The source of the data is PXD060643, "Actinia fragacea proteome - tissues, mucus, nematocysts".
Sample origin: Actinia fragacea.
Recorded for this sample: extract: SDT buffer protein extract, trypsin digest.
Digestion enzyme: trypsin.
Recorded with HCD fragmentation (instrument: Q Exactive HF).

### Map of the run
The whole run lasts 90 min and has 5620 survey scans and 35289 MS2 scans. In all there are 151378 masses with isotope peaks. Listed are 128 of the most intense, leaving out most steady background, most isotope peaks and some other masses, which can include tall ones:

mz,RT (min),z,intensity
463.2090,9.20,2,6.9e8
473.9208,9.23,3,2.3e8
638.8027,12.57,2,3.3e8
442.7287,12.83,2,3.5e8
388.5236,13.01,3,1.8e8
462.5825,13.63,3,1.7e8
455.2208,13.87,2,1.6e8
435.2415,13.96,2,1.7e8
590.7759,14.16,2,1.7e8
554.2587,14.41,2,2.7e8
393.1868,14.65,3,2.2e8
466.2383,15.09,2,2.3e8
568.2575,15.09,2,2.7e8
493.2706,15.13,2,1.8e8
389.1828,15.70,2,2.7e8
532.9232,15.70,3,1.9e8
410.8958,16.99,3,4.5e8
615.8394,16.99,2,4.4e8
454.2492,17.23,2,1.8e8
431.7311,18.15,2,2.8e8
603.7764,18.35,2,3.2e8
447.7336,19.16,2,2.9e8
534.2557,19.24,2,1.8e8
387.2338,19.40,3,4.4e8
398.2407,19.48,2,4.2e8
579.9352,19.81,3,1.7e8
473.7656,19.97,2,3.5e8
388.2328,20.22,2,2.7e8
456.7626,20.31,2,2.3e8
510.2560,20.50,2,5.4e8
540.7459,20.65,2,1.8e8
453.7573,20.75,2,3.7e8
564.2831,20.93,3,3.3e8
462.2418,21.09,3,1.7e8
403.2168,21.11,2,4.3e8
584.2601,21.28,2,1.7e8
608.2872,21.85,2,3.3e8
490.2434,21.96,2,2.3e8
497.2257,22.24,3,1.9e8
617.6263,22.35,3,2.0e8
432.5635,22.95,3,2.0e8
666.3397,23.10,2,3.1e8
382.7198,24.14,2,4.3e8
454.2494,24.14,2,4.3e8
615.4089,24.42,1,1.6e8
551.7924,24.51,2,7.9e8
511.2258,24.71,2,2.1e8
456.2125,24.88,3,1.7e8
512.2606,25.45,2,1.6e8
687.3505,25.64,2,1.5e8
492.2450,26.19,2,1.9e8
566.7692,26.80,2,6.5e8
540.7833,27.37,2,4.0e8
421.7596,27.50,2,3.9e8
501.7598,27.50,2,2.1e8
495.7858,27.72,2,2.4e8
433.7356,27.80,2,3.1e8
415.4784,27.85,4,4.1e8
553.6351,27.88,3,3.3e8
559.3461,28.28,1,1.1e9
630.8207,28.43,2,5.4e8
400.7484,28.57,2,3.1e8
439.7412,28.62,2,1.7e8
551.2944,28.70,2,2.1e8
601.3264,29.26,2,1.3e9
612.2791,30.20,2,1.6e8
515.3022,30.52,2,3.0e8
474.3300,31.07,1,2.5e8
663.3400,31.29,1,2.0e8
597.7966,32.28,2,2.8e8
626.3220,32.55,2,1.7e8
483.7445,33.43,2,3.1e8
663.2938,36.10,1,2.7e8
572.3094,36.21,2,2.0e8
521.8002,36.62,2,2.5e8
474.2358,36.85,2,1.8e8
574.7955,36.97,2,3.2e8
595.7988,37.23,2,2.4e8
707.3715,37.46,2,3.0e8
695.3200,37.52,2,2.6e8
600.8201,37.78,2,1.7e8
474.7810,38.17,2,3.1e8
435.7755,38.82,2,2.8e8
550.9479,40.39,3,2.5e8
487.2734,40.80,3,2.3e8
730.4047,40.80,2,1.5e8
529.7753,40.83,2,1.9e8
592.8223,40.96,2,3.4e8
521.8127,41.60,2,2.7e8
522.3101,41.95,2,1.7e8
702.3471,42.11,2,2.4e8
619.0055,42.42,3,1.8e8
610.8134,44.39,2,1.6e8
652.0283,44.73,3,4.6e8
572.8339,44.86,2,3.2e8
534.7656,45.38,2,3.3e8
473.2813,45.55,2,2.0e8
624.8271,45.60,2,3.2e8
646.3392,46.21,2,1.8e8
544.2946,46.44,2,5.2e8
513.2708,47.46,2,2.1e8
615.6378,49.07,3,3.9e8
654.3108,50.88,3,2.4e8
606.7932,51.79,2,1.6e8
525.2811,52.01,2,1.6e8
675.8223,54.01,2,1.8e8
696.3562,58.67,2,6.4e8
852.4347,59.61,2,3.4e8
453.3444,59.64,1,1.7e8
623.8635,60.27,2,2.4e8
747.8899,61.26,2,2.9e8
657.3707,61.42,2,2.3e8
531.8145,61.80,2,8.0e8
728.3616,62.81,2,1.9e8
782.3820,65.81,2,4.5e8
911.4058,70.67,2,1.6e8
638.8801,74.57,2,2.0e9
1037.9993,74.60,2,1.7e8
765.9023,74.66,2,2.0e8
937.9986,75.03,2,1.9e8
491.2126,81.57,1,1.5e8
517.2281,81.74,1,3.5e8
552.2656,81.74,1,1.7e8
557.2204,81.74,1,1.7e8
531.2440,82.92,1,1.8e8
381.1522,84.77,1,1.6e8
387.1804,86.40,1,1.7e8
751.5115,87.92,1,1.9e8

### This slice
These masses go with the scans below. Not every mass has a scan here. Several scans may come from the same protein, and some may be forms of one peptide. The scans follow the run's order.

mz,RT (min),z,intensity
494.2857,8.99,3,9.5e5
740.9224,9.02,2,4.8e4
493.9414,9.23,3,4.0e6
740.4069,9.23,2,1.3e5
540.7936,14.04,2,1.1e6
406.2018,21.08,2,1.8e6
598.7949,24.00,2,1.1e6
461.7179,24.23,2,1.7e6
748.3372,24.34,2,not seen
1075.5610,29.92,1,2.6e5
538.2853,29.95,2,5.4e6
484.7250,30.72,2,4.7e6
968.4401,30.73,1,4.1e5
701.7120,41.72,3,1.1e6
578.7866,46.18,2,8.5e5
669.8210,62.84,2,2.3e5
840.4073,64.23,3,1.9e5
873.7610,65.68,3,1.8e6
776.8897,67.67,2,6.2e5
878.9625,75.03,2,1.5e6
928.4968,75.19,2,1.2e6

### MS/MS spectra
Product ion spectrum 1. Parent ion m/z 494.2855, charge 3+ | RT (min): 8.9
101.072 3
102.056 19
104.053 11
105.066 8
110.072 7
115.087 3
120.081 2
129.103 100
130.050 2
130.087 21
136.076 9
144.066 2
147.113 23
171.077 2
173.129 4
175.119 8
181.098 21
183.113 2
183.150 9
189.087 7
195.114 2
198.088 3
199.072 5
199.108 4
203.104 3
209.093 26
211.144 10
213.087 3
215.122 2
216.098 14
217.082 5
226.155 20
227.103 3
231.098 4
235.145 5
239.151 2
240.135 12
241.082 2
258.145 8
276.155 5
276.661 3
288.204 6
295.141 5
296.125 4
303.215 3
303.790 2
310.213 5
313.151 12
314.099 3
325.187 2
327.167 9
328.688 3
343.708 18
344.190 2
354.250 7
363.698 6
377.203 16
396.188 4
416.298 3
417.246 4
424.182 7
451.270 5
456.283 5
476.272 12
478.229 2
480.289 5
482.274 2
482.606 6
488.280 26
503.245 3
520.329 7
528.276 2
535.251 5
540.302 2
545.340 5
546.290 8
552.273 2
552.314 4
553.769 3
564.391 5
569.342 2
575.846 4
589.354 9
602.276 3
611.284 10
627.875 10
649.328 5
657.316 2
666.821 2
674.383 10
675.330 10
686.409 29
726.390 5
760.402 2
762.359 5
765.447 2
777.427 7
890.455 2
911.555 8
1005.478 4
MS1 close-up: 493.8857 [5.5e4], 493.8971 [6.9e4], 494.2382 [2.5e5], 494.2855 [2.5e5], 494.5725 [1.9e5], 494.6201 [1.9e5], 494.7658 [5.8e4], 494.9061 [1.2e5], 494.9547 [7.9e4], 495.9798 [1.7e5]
Best candidate: EPSQKPKPLVTEK - 99%
Annotation: 101.072 -> imm(Q) | 102.056 -> a1 | 129.103 -> y1-H2O | 130.087 -> y1-NH3 | 147.113 -> y1 | 199.108 -> a2 | 209.093 -> b2-H2O | 227.103 -> b2 | 258.145 -> y2-H2O | 276.155 -> y2 | 295.141 -> int. PSQ-H2O | 296.125 -> b3-H2O | 310.213 -> int. PLV | 313.151 -> int. PSQ | 343.708 -> y6^2+ | 354.250 -> int. KPK | 377.203 -> y3 | 424.182 -> b4-H2O | 451.270 -> y12^3+ | 456.283 -> y8^2+ | 476.272 -> y4 | 488.280 -> p-H2O^3+ | 520.329 -> y9^2+ | 540.302 -> int. PLVTE | 552.273 -> b5-H2O | 575.846 -> y10-NH3^2+ | 589.354 -> y5 | 627.875 -> y11^2+ | 649.328 -> b6-H2O | 686.409 -> y6 | 777.427 -> b7-H2O | 911.555 -> y8
Likely co-fragmented peptide: KMKDTDSEEEIR/3 at m/z 494.24, with 175.119 -> y1 | 288.204 -> y2 | 417.246 -> y3 | 546.290 -> y4 | 675.330 -> y5 | 762.359 -> y6

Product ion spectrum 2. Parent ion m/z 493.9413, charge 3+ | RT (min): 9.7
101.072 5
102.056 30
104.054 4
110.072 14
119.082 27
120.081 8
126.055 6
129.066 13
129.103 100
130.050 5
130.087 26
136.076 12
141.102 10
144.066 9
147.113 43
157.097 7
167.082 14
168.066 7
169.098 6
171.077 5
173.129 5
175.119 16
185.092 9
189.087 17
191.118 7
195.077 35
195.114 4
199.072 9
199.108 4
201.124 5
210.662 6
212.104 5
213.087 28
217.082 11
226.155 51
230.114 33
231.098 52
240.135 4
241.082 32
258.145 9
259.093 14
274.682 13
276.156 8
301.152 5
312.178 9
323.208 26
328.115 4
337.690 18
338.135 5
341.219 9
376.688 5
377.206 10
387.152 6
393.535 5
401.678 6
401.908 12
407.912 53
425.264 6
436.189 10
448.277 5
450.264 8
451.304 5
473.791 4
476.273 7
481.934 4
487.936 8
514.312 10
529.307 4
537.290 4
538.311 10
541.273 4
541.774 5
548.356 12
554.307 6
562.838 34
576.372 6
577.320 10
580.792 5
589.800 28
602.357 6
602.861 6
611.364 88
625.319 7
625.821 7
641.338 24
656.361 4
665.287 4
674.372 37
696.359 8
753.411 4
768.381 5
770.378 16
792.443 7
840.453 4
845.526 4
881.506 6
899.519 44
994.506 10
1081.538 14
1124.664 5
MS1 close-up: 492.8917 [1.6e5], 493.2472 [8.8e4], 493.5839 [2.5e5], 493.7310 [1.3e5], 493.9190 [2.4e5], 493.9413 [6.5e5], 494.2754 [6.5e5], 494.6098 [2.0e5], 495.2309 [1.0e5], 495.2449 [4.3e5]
Best candidate: EEPPKPKPTVTEK - 99%
Annotation: 102.056 -> a1 | 129.103 -> y1-H2O | 130.087 -> y1-NH3 | 147.113 -> y1 | 231.098 -> a2 | 241.082 -> b2-H2O | 258.145 -> y2-H2O | 259.093 -> b2 | 276.156 -> y2 | 323.208 -> int. PPK | 337.690 -> y6^2+ | 338.135 -> b3-H2O | 377.206 -> y3 | 407.912 -> y11^3+ | 450.264 -> y8^2+ | 451.304 -> int. PKPK | 476.273 -> y4 | 487.936 -> p-H2O^3+ | 514.312 -> y9^2+ | 548.356 -> int. PPKPK | 562.838 -> y10^2+ | 577.320 -> y5 | 602.357 -> y11-H2O^2+ | 602.861 -> y11-H2O^2+ iso1 | 611.364 -> y11^2+ | 656.361 -> y6-H2O | 674.372 -> y6 | 881.506 -> y8-H2O | 899.519 -> y8 | 1124.664 -> y10

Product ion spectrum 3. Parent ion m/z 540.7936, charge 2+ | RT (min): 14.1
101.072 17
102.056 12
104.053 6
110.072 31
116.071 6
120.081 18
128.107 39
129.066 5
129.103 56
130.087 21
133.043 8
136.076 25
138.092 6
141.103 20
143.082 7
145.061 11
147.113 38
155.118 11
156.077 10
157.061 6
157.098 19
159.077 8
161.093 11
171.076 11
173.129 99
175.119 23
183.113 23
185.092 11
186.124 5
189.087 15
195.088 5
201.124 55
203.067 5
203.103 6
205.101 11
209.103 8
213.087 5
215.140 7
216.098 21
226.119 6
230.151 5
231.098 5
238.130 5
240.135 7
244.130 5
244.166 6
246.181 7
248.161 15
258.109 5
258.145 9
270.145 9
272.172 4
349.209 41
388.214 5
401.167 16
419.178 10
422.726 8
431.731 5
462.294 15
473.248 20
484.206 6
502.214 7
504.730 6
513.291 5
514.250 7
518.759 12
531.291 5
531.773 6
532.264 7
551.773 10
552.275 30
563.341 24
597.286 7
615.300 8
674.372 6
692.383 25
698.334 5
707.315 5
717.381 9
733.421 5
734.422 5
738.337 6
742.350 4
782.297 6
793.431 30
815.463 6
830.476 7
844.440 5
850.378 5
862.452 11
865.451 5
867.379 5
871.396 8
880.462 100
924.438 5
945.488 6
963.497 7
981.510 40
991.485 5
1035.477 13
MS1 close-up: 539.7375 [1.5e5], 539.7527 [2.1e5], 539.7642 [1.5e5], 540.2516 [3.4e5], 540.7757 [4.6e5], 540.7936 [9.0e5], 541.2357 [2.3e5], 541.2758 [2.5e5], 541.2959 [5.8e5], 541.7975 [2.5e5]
Best candidate: VTSTETITTK - 99%
Annotation: 102.056 -> imm(E) | 129.103 -> y1-H2O | 130.087 -> y1-NH3 | 147.113 -> y1 | 161.093 -> int. TS-CO | 171.076 -> int. TS-H2O | 173.129 -> a2 | 183.113 -> b2-H2O | 185.092 -> int. TT-H2O | 189.087 -> int. TS | 201.124 -> b2 | 203.103 -> int. TT | 213.087 -> int. TE-H2O | 215.140 -> int. TI | 230.151 -> y2-H2O | 231.098 -> int. TE | 248.161 -> y2 | 270.145 -> b3-H2O | 349.209 -> y3 | 388.214 -> y7-H2O^2+ | 419.178 -> int. TSTE | 431.731 -> y8-H2O^2+ | 462.294 -> y4 | 563.341 -> y5 | 674.372 -> y6-H2O | 692.383 -> y6 | 793.431 -> y7 | 862.452 -> y8-H2O | 880.462 -> y8 | 963.497 -> y9-H2O | 981.510 -> y9

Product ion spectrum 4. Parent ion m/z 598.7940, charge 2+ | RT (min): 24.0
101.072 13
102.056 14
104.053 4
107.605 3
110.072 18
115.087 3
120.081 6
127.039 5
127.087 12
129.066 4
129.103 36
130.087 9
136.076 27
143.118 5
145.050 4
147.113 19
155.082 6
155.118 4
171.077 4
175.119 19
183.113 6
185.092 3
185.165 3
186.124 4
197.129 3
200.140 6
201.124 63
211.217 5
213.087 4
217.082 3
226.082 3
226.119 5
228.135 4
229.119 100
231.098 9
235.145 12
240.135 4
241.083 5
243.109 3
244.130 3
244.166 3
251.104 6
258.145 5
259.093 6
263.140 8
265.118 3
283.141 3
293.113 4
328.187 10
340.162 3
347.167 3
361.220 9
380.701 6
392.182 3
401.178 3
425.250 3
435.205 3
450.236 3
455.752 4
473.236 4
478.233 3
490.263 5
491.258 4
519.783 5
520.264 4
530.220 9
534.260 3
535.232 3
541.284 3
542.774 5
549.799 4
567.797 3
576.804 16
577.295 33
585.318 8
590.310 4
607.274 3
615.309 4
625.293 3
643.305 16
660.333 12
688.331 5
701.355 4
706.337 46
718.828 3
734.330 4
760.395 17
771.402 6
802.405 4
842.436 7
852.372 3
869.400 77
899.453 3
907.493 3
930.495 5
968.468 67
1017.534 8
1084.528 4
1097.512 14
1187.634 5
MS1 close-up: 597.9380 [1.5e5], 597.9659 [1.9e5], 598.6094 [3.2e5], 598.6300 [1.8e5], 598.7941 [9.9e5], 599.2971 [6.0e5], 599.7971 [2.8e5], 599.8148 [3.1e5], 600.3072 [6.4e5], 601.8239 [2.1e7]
Best candidate: VEVYESESVR - 99%
Annotation: 102.056 -> imm(E) | 136.076 -> imm(Y) | 175.119 -> y1 | 201.124 -> a2 | 217.082 -> int. ES | 229.119 -> b2 | 235.145 -> int. VY-CO | 263.140 -> int. VY | 265.118 -> int. YE-CO | 293.113 -> int. YE | 328.187 -> b3 | 361.220 -> y3 | 392.182 -> int. EVY | 435.205 -> y7^2+ | 473.236 -> b4-H2O | 490.263 -> y4 | 577.295 -> y5 | 688.331 -> y6-H2O | 706.337 -> y6 | 852.372 -> y7-NH3 | 869.400 -> y7 | 968.468 -> y8 | 1097.512 -> y9

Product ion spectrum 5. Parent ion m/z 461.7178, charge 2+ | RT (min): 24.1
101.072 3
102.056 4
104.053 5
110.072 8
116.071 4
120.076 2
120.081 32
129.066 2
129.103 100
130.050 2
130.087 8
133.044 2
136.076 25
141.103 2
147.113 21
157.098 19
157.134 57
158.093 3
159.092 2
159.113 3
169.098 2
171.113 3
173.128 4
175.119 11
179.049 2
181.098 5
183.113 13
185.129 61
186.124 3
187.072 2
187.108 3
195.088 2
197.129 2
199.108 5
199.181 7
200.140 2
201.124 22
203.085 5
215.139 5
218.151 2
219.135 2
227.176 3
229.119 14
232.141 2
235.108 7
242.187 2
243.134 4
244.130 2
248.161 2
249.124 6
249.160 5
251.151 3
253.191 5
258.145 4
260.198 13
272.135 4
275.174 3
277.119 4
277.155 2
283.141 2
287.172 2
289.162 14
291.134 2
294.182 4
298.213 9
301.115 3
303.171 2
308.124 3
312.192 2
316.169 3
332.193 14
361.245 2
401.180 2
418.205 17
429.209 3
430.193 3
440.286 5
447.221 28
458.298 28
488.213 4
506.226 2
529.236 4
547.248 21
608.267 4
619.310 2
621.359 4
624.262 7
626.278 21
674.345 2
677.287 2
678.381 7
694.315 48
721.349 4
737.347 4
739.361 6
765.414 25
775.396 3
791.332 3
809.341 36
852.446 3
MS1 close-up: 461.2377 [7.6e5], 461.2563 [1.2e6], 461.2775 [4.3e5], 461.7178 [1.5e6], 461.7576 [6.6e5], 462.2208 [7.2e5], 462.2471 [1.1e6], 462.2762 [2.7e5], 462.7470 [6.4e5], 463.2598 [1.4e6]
Best candidate: LDFEENR - 99%
Annotation: 102.056 -> imm(E) | 120.081 -> imm(F) | 158.093 -> y1-NH3 | 175.119 -> y1 | 201.124 -> a2 | 229.119 -> b2 | 272.135 -> y2-NH3 | 289.162 -> y2 | 401.180 -> y3-NH3 | 418.205 -> y3 | 529.236 -> y4-H2O | 547.248 -> y4 | 677.287 -> y5-NH3 | 694.315 -> y5 | 791.332 -> y6-H2O | 809.341 -> y6

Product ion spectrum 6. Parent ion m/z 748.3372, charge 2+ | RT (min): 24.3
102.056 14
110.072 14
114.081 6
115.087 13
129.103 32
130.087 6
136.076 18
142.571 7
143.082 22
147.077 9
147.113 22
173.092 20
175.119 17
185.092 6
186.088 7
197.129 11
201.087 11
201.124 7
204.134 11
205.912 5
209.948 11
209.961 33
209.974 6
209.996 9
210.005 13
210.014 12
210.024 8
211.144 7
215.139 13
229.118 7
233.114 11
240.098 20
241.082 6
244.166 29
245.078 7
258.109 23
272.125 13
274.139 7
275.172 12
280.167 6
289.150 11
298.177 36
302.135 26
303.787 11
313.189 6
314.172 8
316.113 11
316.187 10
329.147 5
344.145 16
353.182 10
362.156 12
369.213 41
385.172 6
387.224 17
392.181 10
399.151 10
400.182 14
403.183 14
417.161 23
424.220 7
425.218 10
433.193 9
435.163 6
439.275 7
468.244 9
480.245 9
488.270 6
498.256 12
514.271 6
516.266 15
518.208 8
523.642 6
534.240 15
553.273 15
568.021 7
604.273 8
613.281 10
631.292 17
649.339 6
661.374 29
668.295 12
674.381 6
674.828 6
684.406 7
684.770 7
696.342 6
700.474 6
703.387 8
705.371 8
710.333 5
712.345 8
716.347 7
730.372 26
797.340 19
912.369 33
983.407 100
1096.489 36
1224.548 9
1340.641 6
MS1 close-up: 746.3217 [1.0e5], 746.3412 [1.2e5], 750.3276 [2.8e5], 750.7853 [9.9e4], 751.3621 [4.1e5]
Best candidate: AAEQLADEDQSYR - 99%
Annotation: 102.056 -> imm(E) | 115.087 -> a2 | 136.076 -> imm(Y) | 143.082 -> b2 | 175.119 -> y1 | 272.125 -> b3 | 313.189 -> int. QLA | 316.113 -> int. ADE | 329.147 -> int. AEQ | 400.182 -> b4 | 425.218 -> y3 | 553.273 -> y4 | 668.295 -> y5 | 797.340 -> y6 | 912.369 -> y7 | 983.407 -> y8 | 1096.489 -> y9 | 1224.548 -> y10

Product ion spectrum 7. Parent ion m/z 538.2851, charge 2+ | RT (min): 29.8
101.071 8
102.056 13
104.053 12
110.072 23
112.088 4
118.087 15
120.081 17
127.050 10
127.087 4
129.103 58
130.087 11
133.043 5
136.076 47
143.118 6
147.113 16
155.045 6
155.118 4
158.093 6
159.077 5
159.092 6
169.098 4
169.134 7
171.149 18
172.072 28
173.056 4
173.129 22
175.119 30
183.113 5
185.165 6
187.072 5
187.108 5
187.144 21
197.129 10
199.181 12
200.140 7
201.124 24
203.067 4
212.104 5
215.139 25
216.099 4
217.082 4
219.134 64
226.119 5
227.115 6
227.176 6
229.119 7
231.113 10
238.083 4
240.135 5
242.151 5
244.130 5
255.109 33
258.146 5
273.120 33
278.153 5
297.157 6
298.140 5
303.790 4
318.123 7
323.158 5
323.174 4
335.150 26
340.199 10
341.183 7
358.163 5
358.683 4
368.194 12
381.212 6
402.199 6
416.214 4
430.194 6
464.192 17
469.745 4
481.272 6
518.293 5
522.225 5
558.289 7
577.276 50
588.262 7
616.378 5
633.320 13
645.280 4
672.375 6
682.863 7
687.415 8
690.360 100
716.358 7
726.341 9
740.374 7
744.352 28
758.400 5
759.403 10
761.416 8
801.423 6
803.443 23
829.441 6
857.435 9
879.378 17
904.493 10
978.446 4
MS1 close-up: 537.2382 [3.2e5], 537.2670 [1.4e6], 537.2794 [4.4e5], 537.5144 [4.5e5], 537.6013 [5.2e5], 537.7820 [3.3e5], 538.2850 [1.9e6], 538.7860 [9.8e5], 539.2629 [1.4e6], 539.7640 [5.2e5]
Best candidate: GNTIILEC(cam)R - 99%
Annotation: 102.056 -> imm(E) | 112.088 -> imm(R-NH3) | 133.043 -> imm(C(cam)) | 155.045 -> b2-NH3 | 158.093 -> y1-NH3 | 172.072 -> b2 | 175.119 -> y1 | 255.109 -> b3-H2O | 273.120 -> b3 | 318.123 -> y2-NH3 | 335.150 -> y2 | 368.194 -> b4-H2O | 464.192 -> y3 | 481.272 -> b5-H2O | 577.276 -> y4 | 690.360 -> y5 | 803.443 -> y6 | 904.493 -> y7

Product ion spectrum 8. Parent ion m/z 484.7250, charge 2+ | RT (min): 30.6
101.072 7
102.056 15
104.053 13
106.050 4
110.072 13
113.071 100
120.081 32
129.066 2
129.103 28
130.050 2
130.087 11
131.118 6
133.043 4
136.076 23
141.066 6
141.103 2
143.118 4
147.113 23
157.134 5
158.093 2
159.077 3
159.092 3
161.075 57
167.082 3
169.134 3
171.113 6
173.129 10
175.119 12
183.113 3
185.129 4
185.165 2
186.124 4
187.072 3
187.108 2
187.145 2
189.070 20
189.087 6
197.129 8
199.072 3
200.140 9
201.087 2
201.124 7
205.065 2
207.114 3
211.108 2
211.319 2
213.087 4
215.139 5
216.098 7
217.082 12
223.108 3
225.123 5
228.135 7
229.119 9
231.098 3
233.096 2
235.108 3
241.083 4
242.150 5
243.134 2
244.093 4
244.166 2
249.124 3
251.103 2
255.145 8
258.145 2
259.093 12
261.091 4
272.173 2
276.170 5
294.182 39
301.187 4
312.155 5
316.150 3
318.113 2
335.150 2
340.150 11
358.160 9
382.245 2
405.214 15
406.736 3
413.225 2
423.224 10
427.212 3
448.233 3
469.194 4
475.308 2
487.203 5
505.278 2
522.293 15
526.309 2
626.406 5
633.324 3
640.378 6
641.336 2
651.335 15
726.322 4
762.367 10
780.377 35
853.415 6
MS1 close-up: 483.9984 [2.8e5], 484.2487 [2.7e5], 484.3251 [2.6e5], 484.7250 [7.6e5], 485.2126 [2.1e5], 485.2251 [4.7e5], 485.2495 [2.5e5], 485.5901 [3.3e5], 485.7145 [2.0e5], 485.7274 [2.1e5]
Best candidate: GMEEVEFK - 99%
Annotation: 102.056 -> imm(E) | 104.053 -> imm(M) | 120.081 -> imm(F) | 129.103 -> y1-H2O | 130.087 -> y1-NH3 | 147.113 -> y1 | 161.075 -> a2 | 189.070 -> b2 | 276.170 -> y2-H2O | 294.182 -> y2 | 318.113 -> b3 | 340.150 -> int. EEV-H2O | 358.160 -> int. EEV | 405.214 -> y3-H2O | 423.224 -> y3 | 487.203 -> int. EEVE | 522.293 -> y4 | 633.324 -> y5-H2O | 651.335 -> y5 | 762.367 -> y6-H2O | 780.377 -> y6

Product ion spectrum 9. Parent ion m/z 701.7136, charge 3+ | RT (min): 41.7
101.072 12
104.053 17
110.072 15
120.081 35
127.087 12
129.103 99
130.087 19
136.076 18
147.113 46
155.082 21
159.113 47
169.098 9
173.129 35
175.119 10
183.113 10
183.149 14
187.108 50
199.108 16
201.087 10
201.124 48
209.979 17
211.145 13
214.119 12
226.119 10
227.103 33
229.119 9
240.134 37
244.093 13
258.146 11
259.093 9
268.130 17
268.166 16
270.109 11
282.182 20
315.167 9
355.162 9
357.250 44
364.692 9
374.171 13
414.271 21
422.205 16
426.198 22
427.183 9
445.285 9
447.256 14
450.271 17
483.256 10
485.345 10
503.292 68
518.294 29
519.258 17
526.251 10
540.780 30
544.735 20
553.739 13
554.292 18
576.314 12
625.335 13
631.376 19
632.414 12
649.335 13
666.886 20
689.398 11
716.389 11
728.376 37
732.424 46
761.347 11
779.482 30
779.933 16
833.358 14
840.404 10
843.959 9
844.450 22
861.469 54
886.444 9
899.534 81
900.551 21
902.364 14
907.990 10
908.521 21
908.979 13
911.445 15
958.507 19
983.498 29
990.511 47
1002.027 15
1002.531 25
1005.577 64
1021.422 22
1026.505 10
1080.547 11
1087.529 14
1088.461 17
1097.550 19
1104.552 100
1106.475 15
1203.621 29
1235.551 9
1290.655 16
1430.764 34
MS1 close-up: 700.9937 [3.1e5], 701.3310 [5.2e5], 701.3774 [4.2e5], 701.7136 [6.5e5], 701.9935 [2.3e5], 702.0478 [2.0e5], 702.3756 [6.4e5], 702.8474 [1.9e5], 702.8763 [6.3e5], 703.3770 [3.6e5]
Best candidate: VSVEEKPEGAAPEFFKPLK at M+1 - 99%
Annotation: 120.081 -> imm(F) | 129.103 -> y1-H2O | 130.087 -> y1-NH3 | 147.113 -> y1 | 159.113 -> a2 | 169.098 -> b2-H2O | 187.108 -> b2 | 240.134 -> int. AAP | 268.166 -> b3-H2O | 355.162 -> int. PEGA | 357.250 -> y3 | 374.171 -> int. PEF | 426.198 -> int. PEGAA | 485.345 -> y4 | 503.292 -> y8^2+ | 526.251 -> b5-H2O | 632.414 -> y5 | 649.335 -> int. PEFFK | 779.482 -> y6 | 779.933 -> y14^2+ | 844.450 -> y15^2+ | 908.521 -> y7 | 908.979 -> y16^2+ | 958.507 -> y17^2+ | 1002.027 -> y18^2+ | 1002.531 -> y18^2+ iso1 | 1005.577 -> y8 | 1026.505 -> b10 | 1097.550 -> b11 | 1430.764 -> y13

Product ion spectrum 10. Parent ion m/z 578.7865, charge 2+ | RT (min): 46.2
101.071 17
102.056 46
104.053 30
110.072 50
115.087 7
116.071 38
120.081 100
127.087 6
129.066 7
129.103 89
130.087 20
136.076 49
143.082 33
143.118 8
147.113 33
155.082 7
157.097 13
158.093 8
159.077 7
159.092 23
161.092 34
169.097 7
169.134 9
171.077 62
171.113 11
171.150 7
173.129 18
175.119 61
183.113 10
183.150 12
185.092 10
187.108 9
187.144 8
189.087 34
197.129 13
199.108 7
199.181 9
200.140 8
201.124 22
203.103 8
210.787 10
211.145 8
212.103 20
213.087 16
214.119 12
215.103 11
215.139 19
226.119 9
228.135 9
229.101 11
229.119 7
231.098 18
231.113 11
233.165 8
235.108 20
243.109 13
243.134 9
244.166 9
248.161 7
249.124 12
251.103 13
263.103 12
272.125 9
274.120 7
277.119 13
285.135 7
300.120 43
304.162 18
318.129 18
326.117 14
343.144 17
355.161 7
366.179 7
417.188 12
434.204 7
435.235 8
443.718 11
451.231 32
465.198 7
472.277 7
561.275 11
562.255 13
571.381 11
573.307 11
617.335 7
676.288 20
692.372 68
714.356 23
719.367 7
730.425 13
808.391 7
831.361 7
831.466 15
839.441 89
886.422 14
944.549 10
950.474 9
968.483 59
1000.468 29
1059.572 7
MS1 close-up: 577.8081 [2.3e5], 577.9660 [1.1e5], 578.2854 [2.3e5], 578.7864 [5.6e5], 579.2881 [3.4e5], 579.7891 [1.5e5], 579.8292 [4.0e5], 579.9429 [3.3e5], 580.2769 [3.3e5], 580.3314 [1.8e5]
Best candidate: STEFLQFER - 99%
Annotation: 101.071 -> imm(Q) | 102.056 -> imm(E) | 120.081 -> imm(F) | 158.093 -> y1-NH3 | 161.092 -> a2 | 171.077 -> b2-H2O | 175.119 -> y1 | 189.087 -> b2 | 300.120 -> b3-H2O | 304.162 -> y2 | 318.129 -> b3 | 434.204 -> y3-NH3 | 451.231 -> y3 | 465.198 -> b4 | 561.275 -> y4-H2O | 692.372 -> y5 | 839.441 -> y6 | 950.474 -> y7-H2O | 968.483 -> y7

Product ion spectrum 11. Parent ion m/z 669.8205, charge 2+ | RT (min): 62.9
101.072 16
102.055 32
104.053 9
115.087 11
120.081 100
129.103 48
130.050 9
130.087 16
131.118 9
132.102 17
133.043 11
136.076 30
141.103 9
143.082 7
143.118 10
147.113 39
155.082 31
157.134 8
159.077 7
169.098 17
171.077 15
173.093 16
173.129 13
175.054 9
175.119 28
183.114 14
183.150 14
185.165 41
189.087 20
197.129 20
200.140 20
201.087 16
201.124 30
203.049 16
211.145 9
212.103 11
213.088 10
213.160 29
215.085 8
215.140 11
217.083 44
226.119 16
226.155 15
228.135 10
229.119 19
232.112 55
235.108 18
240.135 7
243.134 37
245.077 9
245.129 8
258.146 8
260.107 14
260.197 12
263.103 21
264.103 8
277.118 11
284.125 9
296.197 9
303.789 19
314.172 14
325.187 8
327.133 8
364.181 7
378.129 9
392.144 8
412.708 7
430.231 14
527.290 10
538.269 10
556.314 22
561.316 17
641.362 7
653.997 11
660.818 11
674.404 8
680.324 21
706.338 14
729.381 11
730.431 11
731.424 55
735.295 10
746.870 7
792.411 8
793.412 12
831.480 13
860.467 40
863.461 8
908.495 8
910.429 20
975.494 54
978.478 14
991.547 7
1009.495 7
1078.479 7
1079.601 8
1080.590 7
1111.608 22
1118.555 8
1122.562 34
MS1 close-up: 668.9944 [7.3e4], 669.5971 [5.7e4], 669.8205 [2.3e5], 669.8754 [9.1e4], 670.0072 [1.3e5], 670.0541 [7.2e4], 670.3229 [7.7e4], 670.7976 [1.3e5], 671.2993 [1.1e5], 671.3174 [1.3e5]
Best candidate: TDFDEGLC(cam)LLR - 99%
Annotation: 102.055 -> imm(E) | 120.081 -> imm(F) | 133.043 -> imm(C(cam)) | 175.119 -> y1 | 189.087 -> a2 | 217.083 -> b2 | 378.129 -> int. DFD | 392.144 -> int. FDE | 561.316 -> y4 | 660.818 -> p-H2O^2+ | 674.404 -> y5 | 731.424 -> y6 | 860.467 -> y7 | 975.494 -> y8 | 1122.562 -> y9

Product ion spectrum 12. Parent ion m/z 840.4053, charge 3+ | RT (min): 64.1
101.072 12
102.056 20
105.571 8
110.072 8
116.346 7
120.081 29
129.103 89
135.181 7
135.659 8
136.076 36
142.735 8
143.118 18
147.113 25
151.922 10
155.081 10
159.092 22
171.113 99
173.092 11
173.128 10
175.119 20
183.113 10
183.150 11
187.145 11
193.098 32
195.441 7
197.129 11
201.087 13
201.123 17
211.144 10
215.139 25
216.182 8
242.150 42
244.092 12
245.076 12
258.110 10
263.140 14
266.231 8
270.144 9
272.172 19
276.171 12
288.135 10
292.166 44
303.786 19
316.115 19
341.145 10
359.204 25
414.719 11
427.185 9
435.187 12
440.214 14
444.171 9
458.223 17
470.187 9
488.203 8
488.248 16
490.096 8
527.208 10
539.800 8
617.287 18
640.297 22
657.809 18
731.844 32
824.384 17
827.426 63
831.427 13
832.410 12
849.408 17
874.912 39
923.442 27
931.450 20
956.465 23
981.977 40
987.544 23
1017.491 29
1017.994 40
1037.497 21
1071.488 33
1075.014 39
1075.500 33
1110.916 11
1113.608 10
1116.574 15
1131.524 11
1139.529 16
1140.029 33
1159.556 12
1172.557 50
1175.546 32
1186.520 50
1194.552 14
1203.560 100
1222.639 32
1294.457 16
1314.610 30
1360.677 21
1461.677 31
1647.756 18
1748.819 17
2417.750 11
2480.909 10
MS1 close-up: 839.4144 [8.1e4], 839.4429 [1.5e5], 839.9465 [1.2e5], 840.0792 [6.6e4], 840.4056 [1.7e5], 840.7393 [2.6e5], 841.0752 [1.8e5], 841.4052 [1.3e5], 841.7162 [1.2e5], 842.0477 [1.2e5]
Best candidate: IGAEDATITWFKDDEPLEESPR - 99%
Annotation: 102.056 -> imm(E) | 120.081 -> imm(F) | 143.118 -> a2 | 155.081 -> int. AT-H2O | 159.092 -> imm(W) | 171.113 -> b2 | 173.092 -> int. AT | 175.119 -> y1 | 183.150 -> int. PL-CO | 187.145 -> int. TI-CO | 197.129 -> int. TI-H2O | 201.087 -> int. AE | 211.144 -> int. PL | 215.139 -> int. TI | 242.150 -> b3 | 245.076 -> int. ED | 258.110 -> int. GAE | 272.172 -> y2 | 276.171 -> int. FK | 288.135 -> int. TW | 316.115 -> int. AED | 359.204 -> y3 | 488.248 -> y4 | 617.287 -> y5 | 640.297 -> b7-H2O | 657.809 -> y11^2+ | 824.384 -> y13^2+ | 827.426 -> y7 | 874.912 -> y14^2+ | 931.450 -> y15^2+ | 956.465 -> y8 | 981.977 -> y16^2+ | 1017.491 -> y17^2+ | 1017.994 -> y17^2+ iso1 | 1071.488 -> y9 | 1075.014 -> y18^2+ | 1139.529 -> y19^2+ | 1140.029 -> y19^2+ iso1 | 1186.520 -> y10 | 1194.552 -> y21-H2O^2+ | 1203.560 -> y21^2+ | 1314.610 -> y11 | 1461.677 -> y12 | 1647.756 -> y13 | 1748.819 -> y14

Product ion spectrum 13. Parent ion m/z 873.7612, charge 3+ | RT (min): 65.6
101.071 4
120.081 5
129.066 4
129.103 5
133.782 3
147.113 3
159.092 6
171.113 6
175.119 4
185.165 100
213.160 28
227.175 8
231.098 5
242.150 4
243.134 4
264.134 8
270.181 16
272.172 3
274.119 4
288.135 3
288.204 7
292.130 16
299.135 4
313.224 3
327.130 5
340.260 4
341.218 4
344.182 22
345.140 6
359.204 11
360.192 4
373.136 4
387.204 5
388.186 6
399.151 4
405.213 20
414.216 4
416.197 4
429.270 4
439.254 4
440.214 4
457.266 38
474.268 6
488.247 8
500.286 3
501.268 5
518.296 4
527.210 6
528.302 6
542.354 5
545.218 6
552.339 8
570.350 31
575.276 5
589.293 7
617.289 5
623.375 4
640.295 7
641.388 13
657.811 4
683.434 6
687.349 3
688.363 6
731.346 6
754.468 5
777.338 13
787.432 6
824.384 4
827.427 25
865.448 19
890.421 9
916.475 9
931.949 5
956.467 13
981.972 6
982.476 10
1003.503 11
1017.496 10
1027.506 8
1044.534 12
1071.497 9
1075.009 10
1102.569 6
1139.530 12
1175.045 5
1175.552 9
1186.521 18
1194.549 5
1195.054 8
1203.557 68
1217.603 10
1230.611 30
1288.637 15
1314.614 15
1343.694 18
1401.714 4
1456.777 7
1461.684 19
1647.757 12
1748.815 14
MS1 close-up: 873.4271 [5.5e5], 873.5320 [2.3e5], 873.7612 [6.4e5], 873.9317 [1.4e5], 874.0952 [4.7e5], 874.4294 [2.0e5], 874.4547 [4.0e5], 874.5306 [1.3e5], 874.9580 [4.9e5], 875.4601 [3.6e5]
Best candidate: VIGAEDATITWFKDDEPLEESPR at M+1 - 99%
Annotation: 101.071 -> int. GA-CO | 120.081 -> imm(F) | 129.066 -> int. GA | 159.092 -> imm(W) | 171.113 -> int. IG | 175.119 -> y1 | 185.165 -> a2 | 213.160 -> b2 | 242.150 -> int. IGA | 243.134 -> int. LE | 270.181 -> b3 | 272.172 -> y2 | 288.135 -> int. TW | 313.224 -> a4 | 341.218 -> b4 | 359.204 -> y3 | 373.136 -> int. GAED | 405.213 -> y7-H2O^2+ | 414.216 -> y7^2+ | 488.247 -> y4 | 617.289 -> y5 | 657.811 -> y11^2+ | 731.346 -> y12^2+ | 824.384 -> y13^2+ | 827.427 -> y7 | 956.467 -> y8 | 981.972 -> y16^2+ | 982.476 -> y16^2+ iso1 | 1017.496 -> y17^2+ | 1071.497 -> y9 | 1075.009 -> y18^2+ | 1139.530 -> y19^2+ | 1175.045 -> y20^2+ | 1175.552 -> y20^2+ iso1 | 1186.521 -> y10 | 1194.549 -> y21-H2O^2+ | 1195.054 -> y21-NH3^2+ | 1203.557 -> y21^2+ | 1314.614 -> y11 | 1461.684 -> y12 | 1647.757 -> y13 | 1748.815 -> y14

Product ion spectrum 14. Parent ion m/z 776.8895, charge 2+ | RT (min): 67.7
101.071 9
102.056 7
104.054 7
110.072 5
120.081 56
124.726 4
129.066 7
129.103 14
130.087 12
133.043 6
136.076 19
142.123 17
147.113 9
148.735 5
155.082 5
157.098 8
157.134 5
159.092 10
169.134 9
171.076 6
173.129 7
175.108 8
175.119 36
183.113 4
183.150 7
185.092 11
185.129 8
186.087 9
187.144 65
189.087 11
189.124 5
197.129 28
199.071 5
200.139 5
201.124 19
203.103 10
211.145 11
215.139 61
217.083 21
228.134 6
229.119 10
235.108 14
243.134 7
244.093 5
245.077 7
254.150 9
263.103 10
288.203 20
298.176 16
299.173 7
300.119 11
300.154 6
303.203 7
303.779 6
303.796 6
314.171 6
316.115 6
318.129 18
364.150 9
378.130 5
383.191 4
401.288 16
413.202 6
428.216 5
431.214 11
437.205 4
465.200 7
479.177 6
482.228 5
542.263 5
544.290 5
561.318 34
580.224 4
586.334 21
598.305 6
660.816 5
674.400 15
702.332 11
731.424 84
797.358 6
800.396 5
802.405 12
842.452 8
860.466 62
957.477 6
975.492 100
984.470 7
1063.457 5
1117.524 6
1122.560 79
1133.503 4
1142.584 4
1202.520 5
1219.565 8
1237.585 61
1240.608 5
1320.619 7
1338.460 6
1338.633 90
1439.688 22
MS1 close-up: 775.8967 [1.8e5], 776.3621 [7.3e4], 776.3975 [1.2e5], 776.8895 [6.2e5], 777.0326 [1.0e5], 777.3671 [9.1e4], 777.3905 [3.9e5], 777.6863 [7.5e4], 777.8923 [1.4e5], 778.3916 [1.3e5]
Compared with scan 11, this peptide measures about 214.14 Da heavier. Shared peaks include that scan's y1, y4, y5, y6, y7, y8 and y9. Moved by the same mass: that scan's b2 to 431.214 (b4 here).
Best candidate: ITTDFDEGLC(cam)LLR - 99%
Annotation: 102.056 -> imm(E) | 120.081 -> imm(F) | 133.043 -> imm(C(cam)) | 175.108 -> int. TT-CO | 175.119 -> y1 | 185.092 -> int. TT-H2O | 187.144 -> a2 | 189.087 -> int. TD-CO | 197.129 -> b2-H2O | 199.071 -> int. TD-H2O | 203.103 -> int. TT | 215.139 -> b2 | 217.083 -> int. TD | 235.108 -> int. DF-CO | 245.077 -> int. DE | 263.103 -> int. DF | 288.203 -> y2 | 298.176 -> b3-H2O | 300.119 -> int. TTD-H2O | 300.154 -> int. EGL | 318.129 -> int. TTD | 364.150 -> int. TDF | 378.130 -> int. DFD | 401.288 -> y3 | 413.202 -> b4-H2O | 431.214 -> b4 | 465.200 -> int. TTDF | 479.177 -> int. TDFD | 544.290 -> y4-NH3 | 561.318 -> y4 | 660.816 -> y11-H2O^2+ | 674.400 -> y5 | 731.424 -> y6 | 842.452 -> y7-H2O | 860.466 -> y7 | 957.477 -> y8-H2O | 975.492 -> y8 | 1122.560 -> y9 | 1237.585 -> y10 | 1320.619 -> y11-H2O | 1338.633 -> y11 | 1439.688 -> y12
Likely co-fragmented peptide: DNISHVMQSSLDEATDPWGVK/3 at m/z 777.03, with 147.113 -> y1 | 303.203 -> y3 | 586.334 -> y5 | 797.358 -> b7 | 802.405 -> y7

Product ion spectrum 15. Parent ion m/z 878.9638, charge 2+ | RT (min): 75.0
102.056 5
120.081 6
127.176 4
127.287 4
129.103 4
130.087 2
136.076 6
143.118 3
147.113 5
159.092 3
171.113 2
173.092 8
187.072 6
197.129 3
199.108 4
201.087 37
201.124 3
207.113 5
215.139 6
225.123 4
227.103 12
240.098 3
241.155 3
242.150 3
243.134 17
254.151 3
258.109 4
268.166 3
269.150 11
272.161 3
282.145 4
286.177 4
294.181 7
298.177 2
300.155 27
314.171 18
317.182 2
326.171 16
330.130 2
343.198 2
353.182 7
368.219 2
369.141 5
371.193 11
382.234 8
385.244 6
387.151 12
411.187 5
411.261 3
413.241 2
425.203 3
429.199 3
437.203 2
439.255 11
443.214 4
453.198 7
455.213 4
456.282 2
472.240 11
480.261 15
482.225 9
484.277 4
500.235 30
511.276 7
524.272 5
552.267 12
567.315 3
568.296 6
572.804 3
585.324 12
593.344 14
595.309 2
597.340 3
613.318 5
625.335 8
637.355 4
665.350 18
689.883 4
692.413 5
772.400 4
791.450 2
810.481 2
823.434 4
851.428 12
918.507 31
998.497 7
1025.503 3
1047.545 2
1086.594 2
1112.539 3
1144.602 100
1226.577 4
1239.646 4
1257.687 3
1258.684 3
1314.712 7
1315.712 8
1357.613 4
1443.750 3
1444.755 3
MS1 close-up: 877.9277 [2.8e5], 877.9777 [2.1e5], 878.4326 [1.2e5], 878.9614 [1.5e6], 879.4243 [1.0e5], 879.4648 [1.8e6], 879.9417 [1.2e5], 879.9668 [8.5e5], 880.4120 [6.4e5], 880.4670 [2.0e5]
Best candidate: AEIEGIPEPEVLWFK - 99%
Annotation: 102.056 -> imm(E) | 120.081 -> imm(F) | 129.103 -> y1-H2O | 130.087 -> y1-NH3 | 143.118 -> int. GI-CO | 147.113 -> y1 | 159.092 -> imm(W) | 171.113 -> int. GI | 173.092 -> a2 | 187.072 -> int. EG | 199.108 -> int. PE-CO | 201.087 -> b2 | 215.139 -> int. EI-CO | 225.123 -> int. EI-H2O | 227.103 -> int. PE | 243.134 -> int. EI | 268.166 -> int. GIP | 282.145 -> int. IEG-H2O | 286.177 -> a3 | 294.181 -> y2 | 300.155 -> int. IEG | 314.171 -> b3 | 326.171 -> int. PEV | 413.241 -> int. IEGI | 425.203 -> b4-H2O | 429.199 -> int. EIEG | 439.255 -> int. PEVL | 443.214 -> b4 | 453.198 -> int. PEPE | 455.213 -> int. EPEV | 472.240 -> a5 | 480.261 -> y3 | 482.225 -> b5-H2O | 500.235 -> b5 | 552.267 -> int. PEPEV | 572.804 -> y9^2+ | 585.324 -> a6 | 593.344 -> y4 | 595.309 -> b6-H2O | 613.318 -> b6 | 625.335 -> int. PEVLW | 665.350 -> int. PEPEVL | 692.413 -> y5 | 772.400 -> int. PEVLWF | 918.507 -> y7 | 1047.545 -> y8 | 1144.602 -> y9 | 1257.687 -> y10 | 1258.684 -> y10 iso1 | 1314.712 -> y11 | 1315.712 -> y11 iso1 | 1443.750 -> y12 | 1444.755 -> y12 iso1

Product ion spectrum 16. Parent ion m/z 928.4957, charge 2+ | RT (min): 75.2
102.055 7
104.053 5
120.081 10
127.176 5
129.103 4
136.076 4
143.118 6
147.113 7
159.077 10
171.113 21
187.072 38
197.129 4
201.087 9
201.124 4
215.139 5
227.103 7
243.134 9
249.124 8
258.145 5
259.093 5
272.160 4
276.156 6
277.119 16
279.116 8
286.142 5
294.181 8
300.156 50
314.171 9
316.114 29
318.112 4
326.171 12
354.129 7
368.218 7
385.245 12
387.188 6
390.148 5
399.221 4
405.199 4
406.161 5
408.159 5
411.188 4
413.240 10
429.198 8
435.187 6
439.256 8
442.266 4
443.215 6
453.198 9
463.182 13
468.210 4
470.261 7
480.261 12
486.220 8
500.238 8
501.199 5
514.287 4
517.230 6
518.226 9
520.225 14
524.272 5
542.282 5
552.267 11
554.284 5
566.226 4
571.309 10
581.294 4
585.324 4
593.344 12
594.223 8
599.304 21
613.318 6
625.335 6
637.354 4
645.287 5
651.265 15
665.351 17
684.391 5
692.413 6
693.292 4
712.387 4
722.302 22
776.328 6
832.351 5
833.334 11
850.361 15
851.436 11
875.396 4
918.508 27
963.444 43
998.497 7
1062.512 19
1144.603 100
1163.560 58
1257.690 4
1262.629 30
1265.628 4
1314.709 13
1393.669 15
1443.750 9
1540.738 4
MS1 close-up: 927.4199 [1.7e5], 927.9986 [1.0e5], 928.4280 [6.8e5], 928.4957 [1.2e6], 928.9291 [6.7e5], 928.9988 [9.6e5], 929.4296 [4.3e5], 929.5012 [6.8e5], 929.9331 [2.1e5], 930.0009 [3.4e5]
Relative to scan 15, the neutral mass is about 99.06 Da heavier. The peaks in common include that scan's y3, y4, y5, y7, y9, y10, y11 and y12. Moved by the same mass: that scan's b2 to 300.156 (b3 here), b3 to 413.240 (b4 here), b4 to 542.282 (b5 here), b5 to 599.304 (b6 here), b6 to 712.387 (b7 here).
Best candidate: VAEIEGIPEPEVLWFK - 99%
Annotation: 102.055 -> imm(E) | 120.081 -> imm(F) | 129.103 -> y1-H2O | 143.118 -> a2 | 147.113 -> y1 | 171.113 -> b2 | 272.160 -> a3 | 294.181 -> y2 | 300.156 -> b3 | 314.171 -> int. AEI | 326.171 -> int. PEV | 385.245 -> a4 | 413.240 -> b4 | 429.198 -> int. EIEG | 439.256 -> int. PEVL | 443.215 -> int. AEIE | 453.198 -> int. PEPE | 480.261 -> y3 | 514.287 -> a5 | 542.282 -> b5 | 552.267 -> int. PEPEV | 571.309 -> a6 | 581.294 -> b6-H2O | 593.344 -> y4 | 599.304 -> b6 | 625.335 -> int. PEVLW | 665.351 -> int. PEPEVL | 684.391 -> a7 | 692.413 -> y5 | 712.387 -> b7 | 918.508 -> y7 | 1144.603 -> y9 | 1257.690 -> y10 | 1314.709 -> y11 | 1443.750 -> y12

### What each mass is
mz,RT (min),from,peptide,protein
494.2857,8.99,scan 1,EPSQKPKPLVTEK,a variant or close relative of Titin-like isoform X2 (A0A6P8H2N7)
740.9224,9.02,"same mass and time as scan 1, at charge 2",EPSQKPKPLVTEK,a variant or close relative of Titin-like isoform X2 (A0A6P8H2N7)
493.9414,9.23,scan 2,EEPPKPKPTVTEK,a variant or close relative of Titin-like isoform X2 (A0A6P8H2N7)
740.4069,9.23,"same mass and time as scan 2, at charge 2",EEPPKPKPTVTEK,a variant or close relative of Titin-like isoform X2 (A0A6P8H2N7)
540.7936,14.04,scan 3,VTSTETITTK,a variant or close relative of Titin-like isoform X2 (A0A6P8H2N7)
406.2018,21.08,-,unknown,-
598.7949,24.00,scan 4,VEVYESESVR,Titin-like isoform X2 (A0A6P8H2N7)
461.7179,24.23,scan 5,LDFEENR,Titin-like isoform X2 (A0A6P8H2N7)
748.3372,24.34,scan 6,AAEQLADEDQSYR,Titin-like isoform X2 (A0A6P8H2N7)
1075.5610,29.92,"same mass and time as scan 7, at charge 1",GNTIILEC(cam)R,Titin-like isoform X2 (A0A6P8H2N7)
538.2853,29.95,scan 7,GNTIILEC(cam)R,Titin-like isoform X2 (A0A6P8H2N7)
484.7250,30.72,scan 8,GMEEVEFK,a variant or close relative of Titin-like isoform X2 (A0A6P8H2N7)
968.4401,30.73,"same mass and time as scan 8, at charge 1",GMEEVEFK,a variant or close relative of Titin-like isoform X2 (A0A6P8H2N7)
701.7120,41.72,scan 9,VSVEEKPEGAAPEFFKPLK at M+1,Titin-like isoform X2 (A0A6P8H2N7)
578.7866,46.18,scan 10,STEFLQFER,Titin-like isoform X2 (A0A6P8H2N7)
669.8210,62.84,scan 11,TDFDEGLC(cam)LLR,Titin-like isoform X2 (A0A6P8H2N7)
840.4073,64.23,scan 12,IGAEDATITWFKDDEPLEESPR,Titin-like isoform X2 (A0A6P8H2N7)
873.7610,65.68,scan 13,VIGAEDATITWFKDDEPLEESPR at M+1,Titin-like isoform X2 (A0A6P8H2N7)
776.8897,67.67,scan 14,ITTDFDEGLC(cam)LLR,Titin-like isoform X2 (A0A6P8H2N7)
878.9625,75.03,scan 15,AEIEGIPEPEVLWFK,Titin-like isoform X2 (A0A6P8H2N7)
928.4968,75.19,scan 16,VAEIEGIPEPEVLWFK,Titin-like isoform X2 (A0A6P8H2N7)

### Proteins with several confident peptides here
- Scans 1, 2, 3, 4, 5, 6, 7, 8, 9, 10, 11, 12, 13, 14, 15 and 16: 16 peptides of Titin-like isoform X2 (LOC116288075, A0A6P8H2N7, Actinia tenebrosa) or of its close relatives.